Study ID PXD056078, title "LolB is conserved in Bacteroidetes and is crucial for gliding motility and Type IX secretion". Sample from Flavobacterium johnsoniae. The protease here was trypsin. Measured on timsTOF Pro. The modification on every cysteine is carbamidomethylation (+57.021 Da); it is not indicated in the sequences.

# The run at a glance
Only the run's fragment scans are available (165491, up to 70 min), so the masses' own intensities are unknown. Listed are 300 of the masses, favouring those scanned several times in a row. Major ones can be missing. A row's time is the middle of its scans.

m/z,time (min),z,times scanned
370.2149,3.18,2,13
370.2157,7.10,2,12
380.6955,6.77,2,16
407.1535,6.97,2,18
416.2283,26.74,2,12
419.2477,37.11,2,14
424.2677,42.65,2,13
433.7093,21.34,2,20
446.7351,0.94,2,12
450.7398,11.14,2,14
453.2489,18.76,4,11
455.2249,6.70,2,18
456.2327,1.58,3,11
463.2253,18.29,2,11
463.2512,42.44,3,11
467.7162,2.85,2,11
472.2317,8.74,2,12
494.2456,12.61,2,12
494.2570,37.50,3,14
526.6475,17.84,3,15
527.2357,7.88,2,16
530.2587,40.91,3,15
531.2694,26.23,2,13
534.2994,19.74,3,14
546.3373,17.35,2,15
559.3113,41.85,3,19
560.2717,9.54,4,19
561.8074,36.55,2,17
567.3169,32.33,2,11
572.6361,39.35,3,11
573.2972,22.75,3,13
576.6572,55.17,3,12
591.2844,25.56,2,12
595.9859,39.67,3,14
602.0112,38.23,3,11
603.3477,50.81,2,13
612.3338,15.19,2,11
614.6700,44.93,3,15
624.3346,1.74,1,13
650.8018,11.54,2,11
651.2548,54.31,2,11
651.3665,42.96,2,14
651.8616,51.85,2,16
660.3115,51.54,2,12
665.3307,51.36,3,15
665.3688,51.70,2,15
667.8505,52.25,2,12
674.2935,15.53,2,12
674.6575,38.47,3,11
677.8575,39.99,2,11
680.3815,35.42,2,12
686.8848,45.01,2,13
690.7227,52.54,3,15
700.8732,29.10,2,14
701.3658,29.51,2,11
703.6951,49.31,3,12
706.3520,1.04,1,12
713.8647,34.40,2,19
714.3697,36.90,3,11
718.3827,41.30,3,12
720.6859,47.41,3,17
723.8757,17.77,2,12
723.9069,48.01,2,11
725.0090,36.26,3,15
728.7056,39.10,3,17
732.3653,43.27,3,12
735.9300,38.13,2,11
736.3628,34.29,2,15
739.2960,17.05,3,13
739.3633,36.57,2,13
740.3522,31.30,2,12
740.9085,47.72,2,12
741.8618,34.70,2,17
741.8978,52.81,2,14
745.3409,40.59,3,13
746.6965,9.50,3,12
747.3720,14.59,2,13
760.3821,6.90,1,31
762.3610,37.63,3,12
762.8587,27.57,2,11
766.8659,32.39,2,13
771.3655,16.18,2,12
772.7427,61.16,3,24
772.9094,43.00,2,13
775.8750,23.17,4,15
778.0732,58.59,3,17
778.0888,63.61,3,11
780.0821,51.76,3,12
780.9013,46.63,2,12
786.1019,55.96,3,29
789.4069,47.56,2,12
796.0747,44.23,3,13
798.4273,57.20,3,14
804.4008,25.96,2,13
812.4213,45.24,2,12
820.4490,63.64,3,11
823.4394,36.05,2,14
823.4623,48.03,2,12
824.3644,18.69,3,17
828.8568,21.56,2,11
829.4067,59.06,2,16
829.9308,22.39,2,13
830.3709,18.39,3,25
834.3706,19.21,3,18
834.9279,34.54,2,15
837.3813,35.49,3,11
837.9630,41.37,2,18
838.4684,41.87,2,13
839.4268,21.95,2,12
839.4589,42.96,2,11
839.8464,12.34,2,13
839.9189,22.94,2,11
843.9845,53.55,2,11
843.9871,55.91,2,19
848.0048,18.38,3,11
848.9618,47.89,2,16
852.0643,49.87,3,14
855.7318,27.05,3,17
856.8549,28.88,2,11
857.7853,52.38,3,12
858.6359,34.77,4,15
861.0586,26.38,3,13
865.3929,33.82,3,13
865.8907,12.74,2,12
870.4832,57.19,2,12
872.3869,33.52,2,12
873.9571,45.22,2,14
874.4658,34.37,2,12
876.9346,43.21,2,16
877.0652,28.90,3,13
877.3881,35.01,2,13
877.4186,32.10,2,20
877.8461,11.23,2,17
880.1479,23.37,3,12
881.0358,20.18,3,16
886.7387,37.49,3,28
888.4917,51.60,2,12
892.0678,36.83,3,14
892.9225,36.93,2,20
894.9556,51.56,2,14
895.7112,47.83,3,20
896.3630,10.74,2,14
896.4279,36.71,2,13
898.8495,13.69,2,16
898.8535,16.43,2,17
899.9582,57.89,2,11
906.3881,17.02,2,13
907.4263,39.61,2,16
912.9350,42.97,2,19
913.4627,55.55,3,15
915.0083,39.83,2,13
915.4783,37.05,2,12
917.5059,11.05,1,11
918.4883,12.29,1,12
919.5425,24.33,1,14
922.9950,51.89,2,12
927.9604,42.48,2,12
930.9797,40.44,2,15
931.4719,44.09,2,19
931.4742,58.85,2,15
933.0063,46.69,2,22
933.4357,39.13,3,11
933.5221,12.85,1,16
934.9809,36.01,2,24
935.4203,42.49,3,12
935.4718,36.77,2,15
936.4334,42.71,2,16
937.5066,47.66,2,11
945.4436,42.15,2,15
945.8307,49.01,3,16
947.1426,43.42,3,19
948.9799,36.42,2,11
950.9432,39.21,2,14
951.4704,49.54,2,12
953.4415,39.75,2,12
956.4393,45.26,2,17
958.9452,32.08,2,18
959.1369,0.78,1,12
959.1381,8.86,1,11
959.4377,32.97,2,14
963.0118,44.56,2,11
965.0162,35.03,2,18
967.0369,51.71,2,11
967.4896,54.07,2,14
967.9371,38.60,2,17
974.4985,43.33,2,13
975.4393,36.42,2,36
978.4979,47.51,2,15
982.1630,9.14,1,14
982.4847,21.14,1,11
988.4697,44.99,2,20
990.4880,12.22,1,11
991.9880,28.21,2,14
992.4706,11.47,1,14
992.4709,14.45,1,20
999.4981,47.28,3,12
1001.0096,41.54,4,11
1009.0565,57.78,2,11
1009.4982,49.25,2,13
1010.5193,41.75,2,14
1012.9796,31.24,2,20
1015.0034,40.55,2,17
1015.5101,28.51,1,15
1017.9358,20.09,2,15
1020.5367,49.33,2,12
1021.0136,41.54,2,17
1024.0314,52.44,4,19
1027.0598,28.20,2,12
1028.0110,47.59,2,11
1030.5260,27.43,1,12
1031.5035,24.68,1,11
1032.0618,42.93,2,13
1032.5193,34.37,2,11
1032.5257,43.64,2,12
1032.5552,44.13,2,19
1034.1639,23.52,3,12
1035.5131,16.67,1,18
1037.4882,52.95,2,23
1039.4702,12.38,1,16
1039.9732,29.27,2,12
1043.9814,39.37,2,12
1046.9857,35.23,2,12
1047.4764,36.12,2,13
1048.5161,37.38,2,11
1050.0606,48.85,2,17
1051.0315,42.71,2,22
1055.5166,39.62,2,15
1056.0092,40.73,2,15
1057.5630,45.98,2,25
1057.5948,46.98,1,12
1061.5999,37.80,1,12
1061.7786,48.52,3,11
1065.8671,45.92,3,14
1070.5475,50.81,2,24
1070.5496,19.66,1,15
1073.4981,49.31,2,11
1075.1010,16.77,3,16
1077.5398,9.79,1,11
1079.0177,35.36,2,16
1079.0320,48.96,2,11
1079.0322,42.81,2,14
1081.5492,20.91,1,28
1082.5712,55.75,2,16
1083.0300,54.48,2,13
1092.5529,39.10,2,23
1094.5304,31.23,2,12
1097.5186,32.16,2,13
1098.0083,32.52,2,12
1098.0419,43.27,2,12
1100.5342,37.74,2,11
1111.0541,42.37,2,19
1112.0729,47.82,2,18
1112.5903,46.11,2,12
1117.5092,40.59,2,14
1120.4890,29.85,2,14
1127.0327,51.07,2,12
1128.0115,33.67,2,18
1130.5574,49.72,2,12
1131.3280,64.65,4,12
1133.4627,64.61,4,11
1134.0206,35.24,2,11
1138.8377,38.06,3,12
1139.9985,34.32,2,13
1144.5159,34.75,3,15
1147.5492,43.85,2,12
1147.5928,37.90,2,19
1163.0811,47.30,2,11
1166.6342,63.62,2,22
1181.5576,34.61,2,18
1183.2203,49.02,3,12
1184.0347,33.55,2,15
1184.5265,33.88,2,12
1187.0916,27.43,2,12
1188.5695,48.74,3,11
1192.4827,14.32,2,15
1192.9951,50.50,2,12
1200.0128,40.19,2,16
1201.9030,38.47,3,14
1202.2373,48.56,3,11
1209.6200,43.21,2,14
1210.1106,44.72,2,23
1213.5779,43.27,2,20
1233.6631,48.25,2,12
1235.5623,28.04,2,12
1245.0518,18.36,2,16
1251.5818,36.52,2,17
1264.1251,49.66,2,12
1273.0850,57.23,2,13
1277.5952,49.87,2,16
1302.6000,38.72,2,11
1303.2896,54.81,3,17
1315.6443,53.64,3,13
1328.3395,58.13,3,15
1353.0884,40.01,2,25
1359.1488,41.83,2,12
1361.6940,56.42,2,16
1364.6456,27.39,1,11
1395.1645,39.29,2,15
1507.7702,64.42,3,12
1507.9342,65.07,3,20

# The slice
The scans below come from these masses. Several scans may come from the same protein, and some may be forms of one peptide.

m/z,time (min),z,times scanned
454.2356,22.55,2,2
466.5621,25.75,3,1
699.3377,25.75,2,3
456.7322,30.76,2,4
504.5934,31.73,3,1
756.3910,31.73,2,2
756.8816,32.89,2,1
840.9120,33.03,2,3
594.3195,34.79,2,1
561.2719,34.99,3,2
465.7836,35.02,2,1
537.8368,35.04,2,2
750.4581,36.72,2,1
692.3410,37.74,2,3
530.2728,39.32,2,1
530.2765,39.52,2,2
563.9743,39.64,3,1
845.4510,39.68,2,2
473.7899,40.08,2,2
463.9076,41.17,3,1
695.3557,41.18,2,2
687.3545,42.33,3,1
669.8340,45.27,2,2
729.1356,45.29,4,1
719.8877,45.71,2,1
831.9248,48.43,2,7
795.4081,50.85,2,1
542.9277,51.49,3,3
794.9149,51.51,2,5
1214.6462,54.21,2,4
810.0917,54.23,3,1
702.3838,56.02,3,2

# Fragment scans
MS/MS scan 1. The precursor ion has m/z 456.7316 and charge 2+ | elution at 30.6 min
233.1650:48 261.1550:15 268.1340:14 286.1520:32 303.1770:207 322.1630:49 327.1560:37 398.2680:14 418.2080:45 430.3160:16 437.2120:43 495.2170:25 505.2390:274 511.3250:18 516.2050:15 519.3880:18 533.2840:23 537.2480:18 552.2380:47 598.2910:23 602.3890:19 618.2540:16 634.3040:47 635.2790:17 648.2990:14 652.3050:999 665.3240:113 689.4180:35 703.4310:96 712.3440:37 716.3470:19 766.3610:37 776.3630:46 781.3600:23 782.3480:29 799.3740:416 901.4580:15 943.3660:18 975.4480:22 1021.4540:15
ID: LFFSDQR, probability 0.95
From: DNA-directed RNA polymerase subunit beta (rpoB, A5FIJ3)
Assigned peaks:
y5+ 652.3050
y6+ 799.3740
y4+ 505.2390
y2+ 303.1770
a2+ 233.1650
y5-H2O+ 634.3040
y3+ 418.2080
y2-NH3+ 286.1520
y6-NH3+ 782.3480
y6-H2O+ 781.3600
y5-NH3+ 635.2790
b2+ 261.1550

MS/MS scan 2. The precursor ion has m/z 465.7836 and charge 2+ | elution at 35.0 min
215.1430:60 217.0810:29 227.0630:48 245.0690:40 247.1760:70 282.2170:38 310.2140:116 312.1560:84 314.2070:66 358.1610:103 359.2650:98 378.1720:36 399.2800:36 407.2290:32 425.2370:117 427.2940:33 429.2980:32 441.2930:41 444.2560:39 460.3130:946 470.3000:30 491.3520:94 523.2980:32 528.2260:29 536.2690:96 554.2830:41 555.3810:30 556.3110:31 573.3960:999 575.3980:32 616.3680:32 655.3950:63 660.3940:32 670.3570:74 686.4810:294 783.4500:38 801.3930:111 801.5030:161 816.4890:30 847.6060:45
ID: EDIITIVK, probability 0.90
From: DNA-directed RNA polymerase subunit beta (rpoB, A5FIJ3)
Assigned peaks:
y5+ 573.3960
y4+ 460.3130
y6+ 686.4810
y7+ 801.5030
b3+ 358.1610
y3+ 359.2650
int. TIV 314.2070
b2-H2O+ 227.0630
b5-H2O+ 554.2830
int. ITIV 427.2940
y5-H2O+ 555.3810
a2+ 217.0810

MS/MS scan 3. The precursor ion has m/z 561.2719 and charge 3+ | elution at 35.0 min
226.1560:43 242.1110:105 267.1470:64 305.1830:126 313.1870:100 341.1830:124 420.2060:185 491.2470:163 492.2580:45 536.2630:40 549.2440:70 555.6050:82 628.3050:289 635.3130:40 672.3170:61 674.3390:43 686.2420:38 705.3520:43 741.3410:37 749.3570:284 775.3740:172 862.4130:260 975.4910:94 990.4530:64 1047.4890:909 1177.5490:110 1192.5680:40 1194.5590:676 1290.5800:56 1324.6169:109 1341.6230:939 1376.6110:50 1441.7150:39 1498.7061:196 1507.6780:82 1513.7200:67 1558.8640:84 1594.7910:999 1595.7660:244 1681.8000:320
ID: SPGVFFGQSFHAN(+0.98)GTK, probability 0.99
From: DNA-directed RNA polymerase subunit beta (rpoB, A5FIJ3)
Assigned peaks:
y15+ 1594.7910
y12+ 1341.6230
y10+ 1047.4890
y11+ 1194.5590
prec+ 1681.8000
y6+ 628.3050
y14++ 749.3570
y8+ 862.4130
y4+ 420.2060
y7+ 775.3740
y5+ 491.2470
y3+ 305.1830
b4+ 341.1830
y11-NH3+ 1177.5490
y12-NH3+ 1324.6169
b3+ 242.1110
a4+ 313.1870
prec-NH3+++ 555.6050
y9+ 990.4530
b7-H2O+ 674.3390
b6+ 635.3130

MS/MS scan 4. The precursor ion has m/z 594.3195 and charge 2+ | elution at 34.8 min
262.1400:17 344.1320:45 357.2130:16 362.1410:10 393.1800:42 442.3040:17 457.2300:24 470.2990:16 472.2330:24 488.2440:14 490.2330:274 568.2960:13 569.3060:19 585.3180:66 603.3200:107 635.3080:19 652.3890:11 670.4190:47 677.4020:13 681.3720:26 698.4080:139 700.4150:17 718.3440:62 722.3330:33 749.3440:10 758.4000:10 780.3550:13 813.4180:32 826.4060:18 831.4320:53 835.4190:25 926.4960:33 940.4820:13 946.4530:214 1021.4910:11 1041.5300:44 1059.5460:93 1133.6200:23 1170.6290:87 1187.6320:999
ID: KLDLDIPMDK, probability 0.99
From: DNA-directed RNA polymerase subunit beta (rpoB, A5FIJ3)
Assigned peaks:
prec+ 1187.6320
y4+ 490.2330
y8+ 946.4530
b6+ 698.4080
y5+ 603.3200
y9+ 1059.5460
b5+ 585.3180
y6+ 718.3440
y7+ 831.4320
b9+ 1041.5300
y3+ 393.1800
b8+ 926.4960
y7-H2O+ 813.4180
int. LDLD 457.2300
y2+ 262.1400
a4+ 442.3040
b4+ 470.2990
b3+ 357.2130
b5-NH3+ 568.2960

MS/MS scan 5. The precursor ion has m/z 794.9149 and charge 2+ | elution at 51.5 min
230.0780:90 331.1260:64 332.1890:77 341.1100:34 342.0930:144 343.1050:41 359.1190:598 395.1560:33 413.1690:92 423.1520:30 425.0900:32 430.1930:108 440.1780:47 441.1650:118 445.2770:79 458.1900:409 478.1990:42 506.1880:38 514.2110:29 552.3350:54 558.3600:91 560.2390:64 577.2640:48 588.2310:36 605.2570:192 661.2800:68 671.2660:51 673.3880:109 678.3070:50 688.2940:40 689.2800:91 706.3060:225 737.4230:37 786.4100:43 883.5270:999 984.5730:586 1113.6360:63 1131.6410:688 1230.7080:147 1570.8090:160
ID: DNEVFTPIDLINAK, probability 0.99
From: DNA-directed RNA polymerase subunit beta (rpoB, A5FIJ3)
Assigned peaks:
y8+ 883.5270
y10+ 1131.6410
b3+ 359.1190
y9+ 984.5730
b4+ 458.1900
b6+ 706.3060
b5+ 605.2570
y11+ 1230.7080
b3-NH3+ 342.0930
b4-NH3+ 441.1650
y6+ 673.3880
a4+ 430.1930
y5+ 558.3600
b6-NH3+ 689.2800
b2+ 230.0780
y4+ 445.2770
y3+ 332.1890
a3+ 331.1260
y10-H2O+ 1113.6360
int. PIDLI 552.3350
a6+ 678.3070
a5+ 577.2640
b4-H2O+ 440.1780
prec-NH3++ 786.4100
b6-H2O+ 688.2940
b5-NH3+ 588.2310
b3-H2O+ 341.1100

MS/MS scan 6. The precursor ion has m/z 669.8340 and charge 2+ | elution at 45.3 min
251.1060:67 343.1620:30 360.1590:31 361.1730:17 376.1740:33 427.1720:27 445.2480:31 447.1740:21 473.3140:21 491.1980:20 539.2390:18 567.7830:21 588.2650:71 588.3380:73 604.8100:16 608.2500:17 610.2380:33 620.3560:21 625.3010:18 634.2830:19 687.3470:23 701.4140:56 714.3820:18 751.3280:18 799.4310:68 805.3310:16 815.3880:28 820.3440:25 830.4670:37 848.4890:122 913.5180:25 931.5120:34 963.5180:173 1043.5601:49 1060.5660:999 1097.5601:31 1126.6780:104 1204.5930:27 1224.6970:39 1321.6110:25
ID: DYPDFLDVQVK, probability 0.99
From: DNA-directed RNA polymerase subunit beta (rpoB, A5FIJ3)
Assigned peaks:
y9+ 1060.5660
y8+ 963.5180
y7+ 848.4890
y5+ 588.3380
int. PDFLD 588.2650
a2+ 251.1060
y6+ 701.4140
y9-NH3+ 1043.5601
y7-H2O+ 830.4670
int. PDF 360.1590
int. DVQ 343.1620
y4+ 473.3140
b6+ 751.3280

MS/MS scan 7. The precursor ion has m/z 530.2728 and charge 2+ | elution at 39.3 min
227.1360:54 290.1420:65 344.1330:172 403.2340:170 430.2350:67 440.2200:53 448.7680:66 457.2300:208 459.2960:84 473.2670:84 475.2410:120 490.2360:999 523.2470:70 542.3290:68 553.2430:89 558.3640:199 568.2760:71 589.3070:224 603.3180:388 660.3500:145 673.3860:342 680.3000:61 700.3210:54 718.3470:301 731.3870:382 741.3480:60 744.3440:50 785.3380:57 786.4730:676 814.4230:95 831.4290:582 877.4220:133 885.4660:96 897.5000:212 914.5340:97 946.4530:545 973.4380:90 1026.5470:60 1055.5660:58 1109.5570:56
Against scan 4, the neutral mass is about 128.09 Da lighter. The peaks in common include scan 4's y4+, y5+, y6+, y7+ and y8+. Moved by the same mass: scan 4's b5+ to 457.2300 (b4+ here).
ID: LDLDIPMDK, probability 0.99
From: DNA-directed RNA polymerase subunit beta (rpoB, A5FIJ3)
Assigned peaks:
y4+ 490.2360
y7+ 831.4290
y8+ 946.4530
y5+ 603.3180
y6+ 718.3470
b4+ 457.2300

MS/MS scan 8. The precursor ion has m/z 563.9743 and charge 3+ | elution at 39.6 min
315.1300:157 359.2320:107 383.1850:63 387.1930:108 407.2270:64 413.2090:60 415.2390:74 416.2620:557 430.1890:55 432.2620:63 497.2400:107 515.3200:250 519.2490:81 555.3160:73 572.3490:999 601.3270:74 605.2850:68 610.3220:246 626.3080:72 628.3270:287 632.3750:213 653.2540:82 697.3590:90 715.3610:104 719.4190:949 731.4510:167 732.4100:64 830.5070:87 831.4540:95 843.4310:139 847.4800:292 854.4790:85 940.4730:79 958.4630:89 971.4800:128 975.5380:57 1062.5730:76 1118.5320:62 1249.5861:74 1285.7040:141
ID: TVGEQLSQQFGVGLAR, probability 0.99
From: DNA-directed RNA polymerase subunit beta (rpoB, A5FIJ3)
Assigned peaks:
y6+ 572.3490
y7+ 719.4190
y4+ 416.2620
y8+ 847.4800
b6+ 628.3270
y5+ 515.3200
b6-H2O+ 610.3220
int. GEQ 315.1300
y12-H2O+ 1285.7040
b8+ 843.4310
b9+ 971.4800
b4+ 387.1930
b5-H2O+ 497.2400
b7+ 715.3610
b7-H2O+ 697.3590
y10+ 1062.5730
y6-NH3+ 555.3160
b10+ 1118.5320
y9+ 975.5380

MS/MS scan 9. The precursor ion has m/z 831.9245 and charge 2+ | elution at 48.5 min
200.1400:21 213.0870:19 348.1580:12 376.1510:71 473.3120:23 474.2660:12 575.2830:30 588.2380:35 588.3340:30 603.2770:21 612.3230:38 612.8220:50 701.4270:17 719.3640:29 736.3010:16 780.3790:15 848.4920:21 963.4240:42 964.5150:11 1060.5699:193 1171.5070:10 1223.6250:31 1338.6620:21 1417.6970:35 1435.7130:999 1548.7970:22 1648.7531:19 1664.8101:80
Relative to scan 6, this peptide measures about 324.18 Da heavier. Recurring here: that scan's y4+, y5+, y6+, y7+ and y9+.
ID: NIPDYPDFLDVQVK, probability 0.99
From: DNA-directed RNA polymerase subunit beta (rpoB, A5FIJ3)
Assigned peaks:
y12+ 1435.7130
y9+ 1060.5699
int. PDY 376.1510
y10++ 13C 612.8220
y10++ 612.3230
y12-H2O+ 1417.6970
y10+ 1223.6250
a5+ 575.2830
y5+ 588.3340
y4+ 473.3120
y13+ 1548.7970
b5+ 603.2770
y11+ 1338.6620
y7+ 848.4920
a2+ 200.1400
int. PD 213.0870
y6+ 701.4270

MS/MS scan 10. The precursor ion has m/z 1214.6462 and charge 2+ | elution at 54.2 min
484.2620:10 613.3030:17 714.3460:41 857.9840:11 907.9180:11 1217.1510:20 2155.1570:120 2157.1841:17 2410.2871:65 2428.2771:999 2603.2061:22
ID: LCPIETPEGPNIGLISSLGVYAK, probability 0.60; or something else, probability 0.40
From: DNA-directed RNA polymerase subunit beta (rpoB, A5FIJ3), if the peptide is right
Assigned peaks:
prec+ 2428.2771
y21+ 2155.1570
b6+ 714.3460
b5+ 613.3030
y17++ 857.9840
b4+ 484.2620

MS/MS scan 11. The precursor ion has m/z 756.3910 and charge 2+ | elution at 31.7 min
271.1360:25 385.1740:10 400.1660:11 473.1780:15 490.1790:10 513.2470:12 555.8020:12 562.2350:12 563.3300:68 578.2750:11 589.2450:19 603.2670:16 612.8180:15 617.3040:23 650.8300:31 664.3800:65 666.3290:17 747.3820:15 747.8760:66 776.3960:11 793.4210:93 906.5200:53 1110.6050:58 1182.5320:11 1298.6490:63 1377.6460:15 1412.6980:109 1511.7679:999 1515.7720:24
ID: VNGMGFIETPYRK, probability 0.99
From: DNA-directed RNA polymerase subunit beta (rpoB, A5FIJ3)
Assigned peaks:
prec+ 1511.7679
y12+ 1412.6980
y6+ 793.4210
y4+ 563.3300
prec-NH3++ 747.8760
y5+ 664.3800
y11+ 1298.6490
y9+ 1110.6050
y7+ 906.5200
b3+ 271.1360
b6-NH3+ 589.2450
y10-NH3++ 612.8180
prec-H2O++ 747.3820
y9++ 555.8020
y6-NH3+ 776.3960

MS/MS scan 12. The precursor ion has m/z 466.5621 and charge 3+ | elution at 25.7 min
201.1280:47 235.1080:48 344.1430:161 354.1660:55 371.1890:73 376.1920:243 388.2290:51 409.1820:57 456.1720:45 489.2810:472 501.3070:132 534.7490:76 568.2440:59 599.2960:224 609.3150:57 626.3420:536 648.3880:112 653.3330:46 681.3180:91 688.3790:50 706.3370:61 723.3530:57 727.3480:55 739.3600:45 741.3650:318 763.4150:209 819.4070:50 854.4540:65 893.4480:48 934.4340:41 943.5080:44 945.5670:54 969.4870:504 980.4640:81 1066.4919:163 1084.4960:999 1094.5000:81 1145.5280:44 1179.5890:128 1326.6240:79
ID: AEIDDIDHLSNR, probability 0.99
From: DNA-directed RNA polymerase subunit beta (rpoB, A5FIJ3)
Assigned peaks:
y9+ 1084.4960
y5+ 626.3420
y8+ 969.4870
y4+ 489.2810
y6+ 741.3650
y3+ 376.1920
y10++ 599.2960
y9-H2O+ 1066.4919
y10-H2O+ 1179.5890
y11+ 1326.6240
y6++ 371.1890
y7+ 854.4540
y6-H2O+ 723.3530
y5-NH3+ 609.3150

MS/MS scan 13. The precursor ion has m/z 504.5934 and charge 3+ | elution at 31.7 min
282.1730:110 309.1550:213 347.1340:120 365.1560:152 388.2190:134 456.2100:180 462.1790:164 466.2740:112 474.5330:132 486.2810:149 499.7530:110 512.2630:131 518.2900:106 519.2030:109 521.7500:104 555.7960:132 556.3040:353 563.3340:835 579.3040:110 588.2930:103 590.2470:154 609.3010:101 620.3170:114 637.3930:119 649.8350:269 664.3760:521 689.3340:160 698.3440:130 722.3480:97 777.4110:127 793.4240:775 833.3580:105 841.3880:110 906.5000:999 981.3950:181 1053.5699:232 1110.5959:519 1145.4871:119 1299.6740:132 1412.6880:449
Same neutral mass as scan 11, in a different charge state and at about the same time. The peaks in common include that scan's y4+, y5+, y6+, y7+, y9+, y9++ and y12+.
ID: VNGMGFIETPYRK, probability 0.99
From: DNA-directed RNA polymerase subunit beta (rpoB, A5FIJ3)
Assigned peaks:
y7+ 906.5000
y4+ 563.3340
y6+ 793.4240
y5+ 664.3760
y9+ 1110.5959
y12+ 1412.6880
y11++ 649.8350
y8+ 1053.5699
y9++ 555.7960
y12-NH3++ 698.3440
y3+ 466.2740
y4++ 282.1730
y8-H2O++ 518.2900

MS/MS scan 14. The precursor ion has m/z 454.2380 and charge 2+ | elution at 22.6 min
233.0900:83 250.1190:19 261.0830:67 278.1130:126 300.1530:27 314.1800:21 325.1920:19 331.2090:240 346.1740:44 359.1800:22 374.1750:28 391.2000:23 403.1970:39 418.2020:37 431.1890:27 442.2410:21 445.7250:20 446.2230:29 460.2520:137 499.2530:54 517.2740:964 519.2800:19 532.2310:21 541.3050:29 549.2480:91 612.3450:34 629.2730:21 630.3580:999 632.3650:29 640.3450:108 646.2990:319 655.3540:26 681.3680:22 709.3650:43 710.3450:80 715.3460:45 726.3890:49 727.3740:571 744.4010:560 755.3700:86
ID: YNLGEVGR, probability 0.99
From: DNA-directed RNA polymerase subunit beta (rpoB, A5FIJ3)
Assigned peaks:
y6+ 630.3580
y5+ 517.2740
y7-NH3+ 727.3740
y7+ 744.4010
y3+ 331.2090
y4+ 460.2520
b2+ 278.1130
y7-H2O+ 726.3890
b7-H2O+ 715.3460
y6-H2O+ 612.3450
b3-NH3+ 374.1750
b4-NH3+ 431.1890
b3+ 391.2000
y3-NH3+ 314.1800
y4-H2O+ 442.2410
prec-NH3++ 445.7250
a2+ 250.1190

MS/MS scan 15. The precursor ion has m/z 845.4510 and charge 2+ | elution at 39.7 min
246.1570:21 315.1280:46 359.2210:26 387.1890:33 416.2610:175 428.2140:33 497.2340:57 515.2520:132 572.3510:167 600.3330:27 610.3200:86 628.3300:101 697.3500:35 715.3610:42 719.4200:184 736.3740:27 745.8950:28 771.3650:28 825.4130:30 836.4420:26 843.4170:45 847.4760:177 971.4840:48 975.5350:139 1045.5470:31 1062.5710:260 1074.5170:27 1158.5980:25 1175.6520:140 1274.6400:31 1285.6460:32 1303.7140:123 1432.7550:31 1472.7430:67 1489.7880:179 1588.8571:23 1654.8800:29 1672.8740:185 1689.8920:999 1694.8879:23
Same neutral mass as scan 8, in a different charge state and at about the same time. Recurring here: that scan's b8+, b9+, y4+, y6+, y7+, y8+, y9+ and y10+.
ID: TVGEQLSQQFGVGLAR, probability 0.99
From: DNA-directed RNA polymerase subunit beta (rpoB, A5FIJ3)
Assigned peaks:
prec+ 1689.8920
y10+ 1062.5710
y7+ 719.4200
y14+ 1489.7880
y8+ 847.4760
y4+ 416.2610
y6+ 572.3510
y11+ 1175.6520
y9+ 975.5350
b5+ 515.2520
y12+ 1303.7140
b6+ 628.3300
b6-H2O+ 610.3200
y14-NH3+ 1472.7430
b5-H2O+ 497.2340
b9+ 971.4840
int. GEQ 315.1280
b8+ 843.4170
b7+ 715.3610
b7-H2O+ 697.3500
int. GEQL 428.2140
b4+ 387.1890
b12+ 1274.6400
y13+ 1432.7550
y10-NH3+ 1045.5470
b8-H2O+ 825.4130
a6+ 600.3330
prec-H2O++ 836.4420
y15+ 1588.8571
y2+ 246.1570

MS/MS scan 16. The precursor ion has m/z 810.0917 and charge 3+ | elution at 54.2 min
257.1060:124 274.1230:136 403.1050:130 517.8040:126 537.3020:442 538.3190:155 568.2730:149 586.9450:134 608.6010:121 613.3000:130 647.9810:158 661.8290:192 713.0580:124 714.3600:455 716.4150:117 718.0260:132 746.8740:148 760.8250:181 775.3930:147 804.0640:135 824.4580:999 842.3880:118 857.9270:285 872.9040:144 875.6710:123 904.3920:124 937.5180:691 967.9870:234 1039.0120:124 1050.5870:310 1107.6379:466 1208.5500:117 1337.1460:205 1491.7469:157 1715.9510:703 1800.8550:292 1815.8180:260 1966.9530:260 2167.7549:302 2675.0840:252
ID: LCPIETPEGPNIGLISSLGVYAK, probability 0.90
From: DNA-directed RNA polymerase subunit beta (rpoB, A5FIJ3)
Assigned peaks:
y8+ 824.4580
y9+ 937.5180
y11+ 1107.6379
b6+ 714.3600
y5+ 537.3020
b14+ 1491.7469
b2+ 274.1230
b5+ 613.3000
y14++ 716.4150
b11+ 1208.5500

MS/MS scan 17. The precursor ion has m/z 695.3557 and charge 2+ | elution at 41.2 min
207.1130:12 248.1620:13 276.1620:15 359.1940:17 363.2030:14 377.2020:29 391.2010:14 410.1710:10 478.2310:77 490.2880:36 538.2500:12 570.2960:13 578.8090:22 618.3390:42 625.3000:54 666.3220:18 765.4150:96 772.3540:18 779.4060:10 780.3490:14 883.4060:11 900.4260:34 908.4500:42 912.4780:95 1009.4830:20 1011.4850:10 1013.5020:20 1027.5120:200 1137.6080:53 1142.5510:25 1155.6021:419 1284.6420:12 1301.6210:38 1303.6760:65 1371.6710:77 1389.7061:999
ID: SFKDFFQLETK, probability 0.99
From: DNA-directed RNA polymerase subunit beta (rpoB, A5FIJ3)
Assigned peaks:
prec+ 1389.7061
y9+ 1155.6021
y8+ 1027.5120
y6+ 765.4150
y7+ 912.4780
b4+ 478.2310
b5+ 625.3000
y9-H2O+ 1137.6080
y5+ 618.3390
y4+ 490.2880
b7+ 900.4260
y3+ 377.2020
b9+ 1142.5510
b8+ 1013.5020
y3-H2O+ 359.1940
b3+ 363.2030
int. FKD 391.2010
y2+ 248.1620
a2+ 207.1130
b7-NH3+ 883.4060
int. DFF 410.1710

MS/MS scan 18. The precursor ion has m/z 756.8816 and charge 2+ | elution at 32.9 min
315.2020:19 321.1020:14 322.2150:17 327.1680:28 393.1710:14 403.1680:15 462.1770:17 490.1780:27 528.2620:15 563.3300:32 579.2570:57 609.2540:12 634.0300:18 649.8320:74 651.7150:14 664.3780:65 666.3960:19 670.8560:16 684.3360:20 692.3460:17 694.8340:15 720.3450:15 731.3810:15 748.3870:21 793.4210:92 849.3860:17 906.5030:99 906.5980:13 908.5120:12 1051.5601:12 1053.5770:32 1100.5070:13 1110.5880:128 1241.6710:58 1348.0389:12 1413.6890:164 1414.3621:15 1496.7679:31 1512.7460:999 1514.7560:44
Against scan 11, the neutral mass is about 0.98 Da heavier. Shared peaks include that scan's y4+, y5+, y6+, y7+ and y9+. Shifted by that mass: that scan's y12+ to 1413.6890.
ID: VN(+0.98)GMGFIETPYRK, probability 0.99
From: DNA-directed RNA polymerase subunit beta (rpoB, A5FIJ3)
Assigned peaks:
prec+ 1512.7460
y12+ 1413.6890
y9+ 1110.5880
y7+ 906.5030
y6+ 793.4210
y11++ 649.8320
y5+ 664.3780
y8+ 1053.5770
y4+ 563.3300
a7+ 692.3460
b8+ 849.3860
b4+ 403.1680
b7+ 720.3450

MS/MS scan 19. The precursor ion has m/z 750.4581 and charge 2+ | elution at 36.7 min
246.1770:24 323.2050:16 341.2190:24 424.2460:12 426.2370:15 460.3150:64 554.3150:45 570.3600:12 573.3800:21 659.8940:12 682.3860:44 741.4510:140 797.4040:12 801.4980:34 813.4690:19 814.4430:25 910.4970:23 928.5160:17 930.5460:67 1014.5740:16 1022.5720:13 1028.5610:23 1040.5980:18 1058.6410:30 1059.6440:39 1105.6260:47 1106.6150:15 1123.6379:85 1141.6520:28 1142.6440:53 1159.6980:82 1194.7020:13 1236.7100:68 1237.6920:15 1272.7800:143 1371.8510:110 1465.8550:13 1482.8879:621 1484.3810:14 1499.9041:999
ID: QVLTKEDIITIVK, probability 0.99
From: DNA-directed RNA polymerase subunit beta (rpoB, A5FIJ3)
Assigned peaks:
prec+ 1499.9041
y11+ 1272.7800
prec-H2O++ 741.4510
y12+ 1371.8510
b10-H2O+ 1123.6379
y10+ 1159.6980
b11-H2O+ 1236.7100
y8+ 930.5460
y4+ 460.3150
b6-NH3+ 682.3860
y9+ 13C 1059.6440
y7+ 801.4980
y9+ 1058.6410
b10+ 1141.6520
b7+ 814.4430
y2+ 246.1770
b3+ 341.2190
b8-NH3+ 910.4970
b9+ 1040.5980
b3-H2O+ 323.2050
b11-NH3+ 1237.6920
b9-H2O+ 1022.5720
b7-NH3+ 797.4040
b5+ 570.3600

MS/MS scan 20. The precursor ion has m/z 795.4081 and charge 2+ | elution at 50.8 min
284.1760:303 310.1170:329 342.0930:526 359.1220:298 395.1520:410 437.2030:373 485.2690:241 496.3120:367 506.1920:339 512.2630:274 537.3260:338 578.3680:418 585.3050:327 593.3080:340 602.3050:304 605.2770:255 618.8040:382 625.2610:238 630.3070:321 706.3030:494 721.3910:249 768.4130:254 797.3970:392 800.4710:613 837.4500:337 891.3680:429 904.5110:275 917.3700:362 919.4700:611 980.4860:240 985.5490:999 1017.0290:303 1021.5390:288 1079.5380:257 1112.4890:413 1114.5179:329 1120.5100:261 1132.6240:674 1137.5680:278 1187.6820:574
Against scan 5, the neutral mass is about 0.99 Da heavier. Shared peaks include scan 5's b3+ and b6+. Shifted by that mass: that scan's y9+ to 985.5490, y10+ to 1132.6240.
ID: DNEVFTPIDLIN(+0.98)AK, probability 0.55; or something else, probability 0.45
From: DNA-directed RNA polymerase subunit beta (rpoB, A5FIJ3), if the peptide is right
Assigned peaks:
y9+ 985.5490
y10+ 1132.6240
b3-NH3+ 342.0930
b6+ 706.3030
b3+ 359.1220

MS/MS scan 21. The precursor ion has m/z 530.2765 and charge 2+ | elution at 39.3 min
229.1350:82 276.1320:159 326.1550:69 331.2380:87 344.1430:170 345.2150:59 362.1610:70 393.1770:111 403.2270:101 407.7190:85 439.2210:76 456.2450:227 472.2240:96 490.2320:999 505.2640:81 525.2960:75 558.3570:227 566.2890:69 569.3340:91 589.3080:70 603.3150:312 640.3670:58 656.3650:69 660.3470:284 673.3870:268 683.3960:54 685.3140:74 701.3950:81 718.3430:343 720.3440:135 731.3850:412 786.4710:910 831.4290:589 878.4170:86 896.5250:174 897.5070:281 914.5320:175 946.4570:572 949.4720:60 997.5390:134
The same precursor as scan 7 and at about the same time. Recurring here: that scan's y4+, y5+, y6+, y7+ and y8+.
ID: LDLDIPMDK, probability 0.99
From: DNA-directed RNA polymerase subunit beta (rpoB, A5FIJ3)
Assigned peaks:
y4+ 490.2320
y7+ 831.4290
y8+ 946.4570
y6+ 718.3430
y5+ 603.3150
int. DLD 344.1430
y3+ 393.1770
y4-H2O+ 472.2240
b4-H2O+ 439.2210

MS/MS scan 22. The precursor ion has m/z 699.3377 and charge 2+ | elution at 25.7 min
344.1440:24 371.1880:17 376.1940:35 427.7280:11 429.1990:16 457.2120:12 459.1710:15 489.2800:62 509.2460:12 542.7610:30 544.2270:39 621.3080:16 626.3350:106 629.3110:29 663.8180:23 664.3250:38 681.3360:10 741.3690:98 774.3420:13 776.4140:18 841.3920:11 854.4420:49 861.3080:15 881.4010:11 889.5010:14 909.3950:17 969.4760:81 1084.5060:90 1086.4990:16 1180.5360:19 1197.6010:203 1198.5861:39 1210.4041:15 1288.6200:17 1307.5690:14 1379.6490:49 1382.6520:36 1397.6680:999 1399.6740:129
Same neutral mass as scan 12, at another charge and at about the same time. The peaks in common include scan 12's y3+, y4+, y5+, y6+, y6++, y7+, y8+ and y9+.
ID: AEIDDIDHLSNR, probability 0.99
From: DNA-directed RNA polymerase subunit beta (rpoB, A5FIJ3)
Assigned peaks:
prec+ 1397.6680
y10+ 1197.6010
y5+ 626.3350
y6+ 741.3690
y9+ 1084.5060
y8+ 969.4760
y4+ 489.2800
y7+ 854.4420
b5+ 544.2270
y3+ 376.1940
y9++ 542.7610
int. IDD 344.1440
y11++ 663.8180
y6++ 371.1880
b8+ 909.3950
b4+ 429.1990
int. DDID 459.1710
y7++ 427.7280
a8+ 881.4010

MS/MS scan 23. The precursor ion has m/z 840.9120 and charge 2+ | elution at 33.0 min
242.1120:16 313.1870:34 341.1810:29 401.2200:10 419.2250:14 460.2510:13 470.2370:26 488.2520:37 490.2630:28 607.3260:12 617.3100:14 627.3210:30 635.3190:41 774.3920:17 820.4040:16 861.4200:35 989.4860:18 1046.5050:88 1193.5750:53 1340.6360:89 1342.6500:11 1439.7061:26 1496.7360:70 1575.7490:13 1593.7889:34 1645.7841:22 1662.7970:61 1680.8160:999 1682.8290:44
Against scan 3, the neutral mass is about 0.98 Da lighter. Recurring here: scan 3's b3+, b4+ and b6+. Moved by the same mass: that scan's y4+ to 419.2250, y5+ to 490.2630, y6+ to 627.3210, y7+ to 774.3920, y8+ to 861.4200.
ID: SPGVFFGQSFHANGTK, probability 0.99
From: DNA-directed RNA polymerase subunit beta (rpoB, A5FIJ3)
Assigned peaks:
prec+ 1680.8160
y12+ 1340.6360
y10+ 1046.5050
y14+ 1496.7360
y11+ 1193.5750
b6+ 635.3190
b5+ 488.2520
y8+ 861.4200
y15+ 1593.7889
a4+ 313.1870
y6+ 627.3210
b4+ 341.1810
y5+ 490.2630
b5-H2O+ 470.2370
y13+ 1439.7061
y9+ 989.4860
y7+ 774.3920
b3+ 242.1120
b8+ 820.4040
b6-H2O+ 617.3100
y4+ 419.2250
y15-H2O+ 1575.7490
a6+ 607.3260
y4-H2O+ 401.2200

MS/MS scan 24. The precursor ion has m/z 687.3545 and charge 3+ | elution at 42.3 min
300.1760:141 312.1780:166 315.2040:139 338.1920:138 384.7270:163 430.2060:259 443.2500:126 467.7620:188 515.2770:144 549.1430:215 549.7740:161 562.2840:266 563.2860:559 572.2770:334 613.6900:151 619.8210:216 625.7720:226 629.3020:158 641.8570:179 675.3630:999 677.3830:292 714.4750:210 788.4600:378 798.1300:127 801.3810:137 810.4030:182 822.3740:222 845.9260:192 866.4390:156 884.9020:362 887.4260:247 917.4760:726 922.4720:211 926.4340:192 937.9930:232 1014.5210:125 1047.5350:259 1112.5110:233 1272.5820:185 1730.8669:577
ID: DTIIDKDNVEEIIDSNVK, probability 0.90
From: DNA-directed RNA polymerase subunit beta (rpoB, A5FIJ3)
Assigned peaks:
y6+ 675.3630
y8+ 917.4760
y15+ 1730.8669
b10-H2O++ 563.2860
y7+ 788.4600
b10++ 572.2770
y5+ 562.2840
y16++ 922.4720
b11+ 1272.5820
y6++ 338.1920
b7+ 801.3810
b4+ 443.2500
b9+ 1014.5210

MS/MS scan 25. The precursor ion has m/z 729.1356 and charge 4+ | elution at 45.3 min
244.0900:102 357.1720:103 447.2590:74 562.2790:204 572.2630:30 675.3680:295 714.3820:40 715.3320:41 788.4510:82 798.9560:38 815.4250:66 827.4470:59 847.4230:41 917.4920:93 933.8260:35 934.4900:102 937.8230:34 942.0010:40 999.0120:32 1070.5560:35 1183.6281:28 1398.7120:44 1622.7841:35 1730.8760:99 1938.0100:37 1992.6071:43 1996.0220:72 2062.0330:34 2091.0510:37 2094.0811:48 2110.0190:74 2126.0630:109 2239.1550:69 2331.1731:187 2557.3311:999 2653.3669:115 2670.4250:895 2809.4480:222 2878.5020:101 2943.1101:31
Relative to scan 24, this peptide measures about 853.47 Da heavier. The peaks in common include that scan's y5+, y6+, y7+, y8+ and y15+. Moved by the same mass, divided by the ion's charge: scan 24's b10++ to 999.0120 (b17++ here), b11+ to 2126.0630 (b18+ here).
ID: NEIILDRDTIIDKDNVEEIIDSNVK, probability 0.99
From: DNA-directed RNA polymerase subunit beta (rpoB, A5FIJ3)
Assigned peaks:
y22+ 2557.3311
y23+ 2670.4250
y6+ 675.3680
y5+ 562.2790
y20+ 2331.1731
y23-NH3+ 2653.3669
b18+ 2126.0630
b3+ 357.1720
b2+ 244.0900
b16++ 934.4900
y15+ 1730.8760
y8+ 917.4920
y7+ 788.4510
y4+ 447.2590
b19+ 2239.1550
y21+++ 815.4250
b9+ 1070.5560
y24+++ 933.8260
b17++ 999.0120
b10+ 1183.6281

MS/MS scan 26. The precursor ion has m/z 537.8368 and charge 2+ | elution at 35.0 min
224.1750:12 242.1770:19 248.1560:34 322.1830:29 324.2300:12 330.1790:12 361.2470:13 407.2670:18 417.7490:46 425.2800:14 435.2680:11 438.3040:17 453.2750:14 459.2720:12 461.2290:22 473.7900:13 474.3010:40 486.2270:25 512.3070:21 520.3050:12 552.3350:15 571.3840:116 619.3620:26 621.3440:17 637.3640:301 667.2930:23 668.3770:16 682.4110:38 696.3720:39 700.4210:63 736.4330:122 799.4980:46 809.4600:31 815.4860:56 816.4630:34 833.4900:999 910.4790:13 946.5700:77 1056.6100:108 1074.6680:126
ID: KLPVTTLFR, probability 0.99
From: DNA-directed RNA polymerase subunit beta (rpoB, A5FIJ3)
Assigned peaks:
y7+ 833.4900
y5+ 637.3640
prec+ 1074.6680
y6+ 736.4330
y8+ 946.5700
y7-H2O+ 815.4860
y7-NH3+ 816.4630
y2+ 322.1830
y5-H2O+ 619.3620
int. PVTTL 512.3070
b4+ 438.3040
y8++ 473.7900
b2-H2O+ 224.1750
y3+ 435.2680

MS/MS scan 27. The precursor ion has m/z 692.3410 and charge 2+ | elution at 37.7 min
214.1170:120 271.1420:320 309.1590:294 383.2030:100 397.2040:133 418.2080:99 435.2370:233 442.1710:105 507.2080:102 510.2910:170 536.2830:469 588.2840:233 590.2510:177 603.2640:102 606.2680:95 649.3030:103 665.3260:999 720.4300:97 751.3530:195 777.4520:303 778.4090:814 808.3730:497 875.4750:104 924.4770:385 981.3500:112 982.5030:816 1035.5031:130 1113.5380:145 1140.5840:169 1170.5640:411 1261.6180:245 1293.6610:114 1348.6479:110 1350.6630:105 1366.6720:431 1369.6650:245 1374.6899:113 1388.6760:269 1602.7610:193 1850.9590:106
Compared with scan 13, the neutral mass is about 128.09 Da lighter. Moved by the same mass: that scan's y4+ to 435.2370 (y3+ here), y5+ to 536.2830 (y4+ here), y6+ to 665.3260 (y5+ here), y7+ to 778.4090 (y6+ here), y9+ to 982.5030 (y8+ here).
ID: VNGMGFIETPYR, probability 0.99
From: DNA-directed RNA polymerase subunit beta (rpoB, A5FIJ3)
Assigned peaks:
y5+ 665.3260
y8+ 982.5030
y6+ 778.4090
y4+ 536.2830
y10+ 1170.5640
b3+ 271.1420
y3+ 435.2370
y9+ 1113.5380
b2+ 214.1170
b5-NH3+ 442.1710
y3-NH3+ 418.2080
b6+ 606.2680
Apparently also in the isolation window: HHSSQGGIKDVNLNDEFYDTGLNIGYGQNNR [z=5] - y5+ 588.2840, y6+ 751.3530, y7+ 808.3730, y9+ 1035.5031, b15+ 1602.7610

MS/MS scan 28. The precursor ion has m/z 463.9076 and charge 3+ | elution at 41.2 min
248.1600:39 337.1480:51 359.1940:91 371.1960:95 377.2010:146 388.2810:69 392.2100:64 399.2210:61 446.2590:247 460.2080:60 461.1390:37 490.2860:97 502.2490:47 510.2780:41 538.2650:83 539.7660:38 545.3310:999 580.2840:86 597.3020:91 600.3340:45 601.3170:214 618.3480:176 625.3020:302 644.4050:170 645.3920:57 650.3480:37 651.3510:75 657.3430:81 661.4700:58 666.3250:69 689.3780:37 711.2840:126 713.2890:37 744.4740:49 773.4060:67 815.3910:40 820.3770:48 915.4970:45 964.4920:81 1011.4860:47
The same neutral mass as scan 17, in a different charge state and at about the same time. The peaks in common include that scan's b5+, y2+, y3+, y4+ and y5+.
ID: SFKDFFQLETK, probability 0.99
From: DNA-directed RNA polymerase subunit beta (rpoB, A5FIJ3)
Assigned peaks:
b5+ 625.3020
y5-NH3+ 601.3170
y5+ 618.3480
y3+ 377.2010
y4+ 490.2860
y3-H2O+ 359.1940
a5+ 597.3020
int. FKDF 538.2650
y5-H2O+ 600.3340
y2+ 248.1600

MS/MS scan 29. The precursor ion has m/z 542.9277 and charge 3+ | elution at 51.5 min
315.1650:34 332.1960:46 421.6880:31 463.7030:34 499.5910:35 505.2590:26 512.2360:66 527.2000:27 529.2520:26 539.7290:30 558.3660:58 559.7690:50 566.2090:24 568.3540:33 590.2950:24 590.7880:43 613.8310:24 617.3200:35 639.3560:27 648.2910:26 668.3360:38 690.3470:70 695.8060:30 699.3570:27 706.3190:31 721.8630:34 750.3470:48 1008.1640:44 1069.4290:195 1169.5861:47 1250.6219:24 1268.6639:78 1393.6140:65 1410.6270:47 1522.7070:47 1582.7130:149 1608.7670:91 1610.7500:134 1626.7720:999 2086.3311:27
ID: DNEVFTPIDLINAK with a calcium ion in place of two protons (+37.947 Da); the site is not settled, probability 0.40; or something else, probability 0.60
From: DNA-directed RNA polymerase subunit beta (rpoB, A5FIJ3), if the peptide is right
Assigned peaks:
prec+ 1626.7720
b9+ 1069.4290
y11+ 1268.6639
y12-H2O++ 690.3470
y5+ 558.3660
y10+ 1169.5861
y3+ 332.1960
y3-NH3+ 315.1650
b6+ 706.3190
y12++ 699.3570

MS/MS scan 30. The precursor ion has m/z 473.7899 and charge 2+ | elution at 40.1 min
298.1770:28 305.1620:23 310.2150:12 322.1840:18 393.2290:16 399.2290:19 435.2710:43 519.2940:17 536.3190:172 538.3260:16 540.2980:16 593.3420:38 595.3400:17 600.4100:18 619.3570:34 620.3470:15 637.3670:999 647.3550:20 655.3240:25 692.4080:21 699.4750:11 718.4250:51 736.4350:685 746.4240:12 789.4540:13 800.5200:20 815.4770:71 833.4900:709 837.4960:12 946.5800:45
Against scan 26, this peptide measures about 128.09 Da lighter. Recurring here: scan 26's y2+, y3+, y5+, y6+ and y7+. Moved by the same mass: that scan's b4+ to 310.2150 (b3+ here).
ID: LPVTTLFR, probability 0.99
From: DNA-directed RNA polymerase subunit beta (rpoB, A5FIJ3)
Assigned peaks:
y5+ 637.3670
y7+ 833.4900
y6+ 736.4350
y4+ 536.3190
y7-H2O+ 815.4770
y6-H2O+ 718.4250
y3+ 435.2710
y5-H2O+ 619.3570
int. PVT 298.1770
y2-NH3+ 305.1620
y2+ 322.1840
y4-NH3+ 519.2940
b3+ 310.2150

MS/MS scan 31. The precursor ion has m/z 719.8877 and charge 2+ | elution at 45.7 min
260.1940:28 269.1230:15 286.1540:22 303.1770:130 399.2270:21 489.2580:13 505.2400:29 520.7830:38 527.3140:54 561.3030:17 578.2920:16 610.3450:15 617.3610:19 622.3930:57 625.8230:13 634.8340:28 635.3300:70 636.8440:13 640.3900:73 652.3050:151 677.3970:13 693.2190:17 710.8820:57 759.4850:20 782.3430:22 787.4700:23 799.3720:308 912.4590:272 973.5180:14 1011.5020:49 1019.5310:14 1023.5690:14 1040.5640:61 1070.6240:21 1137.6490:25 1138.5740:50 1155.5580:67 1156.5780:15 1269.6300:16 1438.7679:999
Relative to scan 1, the neutral mass is about 526.31 Da heavier. Shared peaks include that scan's y2+, y4+, y5+ and y6+. Moved by the same mass: scan 1's b2+ to 787.4700 (b7+ here).
ID: GIIDKLFFSDQR, probability 0.99
From: DNA-directed RNA polymerase subunit beta (rpoB, A5FIJ3)
Assigned peaks:
prec+ 1438.7679
y6+ 799.3720
y7+ 912.4590
y5+ 652.3050
y2+ 303.1770
y9+ 1155.5580
y8+ 1040.5640
b6-H2O+ 622.3930
prec-H2O++ 710.8820
b5+ 527.3140
y9-NH3+ 1138.5740
y8++ 520.7830
y4+ 505.2400
y10++ 634.8340
b7+ 787.4700
y6-NH3+ 782.3430
y2-NH3+ 286.1540
b4+ 399.2270
y9++ 578.2920
y10-H2O++ 625.8230

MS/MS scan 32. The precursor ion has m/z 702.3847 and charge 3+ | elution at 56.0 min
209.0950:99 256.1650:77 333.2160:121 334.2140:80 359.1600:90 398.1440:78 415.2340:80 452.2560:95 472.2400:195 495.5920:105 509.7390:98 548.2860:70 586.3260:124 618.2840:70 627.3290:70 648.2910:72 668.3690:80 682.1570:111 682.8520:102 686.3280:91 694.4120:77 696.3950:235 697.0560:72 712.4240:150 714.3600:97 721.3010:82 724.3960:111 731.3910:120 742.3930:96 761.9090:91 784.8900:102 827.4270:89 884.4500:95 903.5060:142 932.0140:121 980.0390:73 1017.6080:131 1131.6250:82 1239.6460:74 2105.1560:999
ID: DKDILEIFDLAEEIKVSK, probability 0.90
From: DNA-directed RNA polymerase subunit beta (rpoB, A5FIJ3)
Assigned peaks:
y12++ 696.3950
b4+ 472.2400
y8+ 903.5060
y3+ 333.2160
b6+ 714.3600
y8++ 452.2560
b3+ 359.1600
y10+ 1131.6250
b17++ 980.0390

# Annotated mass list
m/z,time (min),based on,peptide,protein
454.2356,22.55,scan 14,YNLGEVGR,rpoB
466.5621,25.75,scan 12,AEIDDIDHLSNR,rpoB
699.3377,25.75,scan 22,AEIDDIDHLSNR,rpoB
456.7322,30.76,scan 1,LFFSDQR,rpoB
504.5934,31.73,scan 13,VNGMGFIETPYRK,rpoB
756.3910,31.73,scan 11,VNGMGFIETPYRK,rpoB
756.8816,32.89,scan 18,VN(+0.98)GMGFIETPYRK,rpoB
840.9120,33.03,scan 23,SPGVFFGQSFHANGTK,rpoB
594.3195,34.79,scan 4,KLDLDIPMDK,rpoB
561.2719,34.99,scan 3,SPGVFFGQSFHAN(+0.98)GTK,rpoB
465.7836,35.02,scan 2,EDIITIVK,rpoB
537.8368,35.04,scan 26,KLPVTTLFR,rpoB
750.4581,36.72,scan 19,QVLTKEDIITIVK,rpoB
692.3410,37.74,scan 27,VNGMGFIETPYR,rpoB
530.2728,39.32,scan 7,LDLDIPMDK,rpoB
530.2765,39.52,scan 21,LDLDIPMDK,rpoB
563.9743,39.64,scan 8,TVGEQLSQQFGVGLAR,rpoB
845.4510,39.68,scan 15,TVGEQLSQQFGVGLAR,rpoB
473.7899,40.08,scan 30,LPVTTLFR,rpoB
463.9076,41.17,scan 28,SFKDFFQLETK,rpoB
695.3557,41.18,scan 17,SFKDFFQLETK,rpoB
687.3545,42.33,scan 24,DTIIDKDNVEEIIDSNVK,rpoB
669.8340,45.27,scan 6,DYPDFLDVQVK,rpoB
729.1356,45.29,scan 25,NEIILDRDTIIDKDNVEEIIDSNVK,rpoB
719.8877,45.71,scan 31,GIIDKLFFSDQR,rpoB
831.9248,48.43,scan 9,NIPDYPDFLDVQVK,rpoB
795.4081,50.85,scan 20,DNEVFTPIDLIN(+0.98)AK (uncertain),"rpoB, if the peptide is right"
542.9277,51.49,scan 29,"DNEVFTPIDLINAK, carrying a calcium ion in place of two protons (+37.947 Da) at an undetermined site (only a guess)","rpoB, if the peptide is right"
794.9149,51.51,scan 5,DNEVFTPIDLINAK,rpoB
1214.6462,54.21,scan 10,LCPIETPEGPNIGLISSLGVYAK (uncertain),"rpoB, if the peptide is right"
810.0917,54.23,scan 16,LCPIETPEGPNIGLISSLGVYAK,rpoB
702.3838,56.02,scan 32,DKDILEIFDLAEEIKVSK,rpoB

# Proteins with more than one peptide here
- Scans 1, 2, 3, 4, 5, 6, 7, 8, 9, 11, 12, 13, 14, 15, 16, 17, 18, 19, 21, 22, 23, 24, 25, 26, 27, 28, 30, 31 and 32: 22 peptides of DNA-directed RNA polymerase subunit beta (rpoB, A5FIJ3). These scans cover residues 16-40, 149-164, 197-205, 212-229, 266-290, 343-362, 368-390, 400-411, 415-430, 443-456 and 518-553 of its 1270 residues. Scans 10, 20 and 29 may belong here too.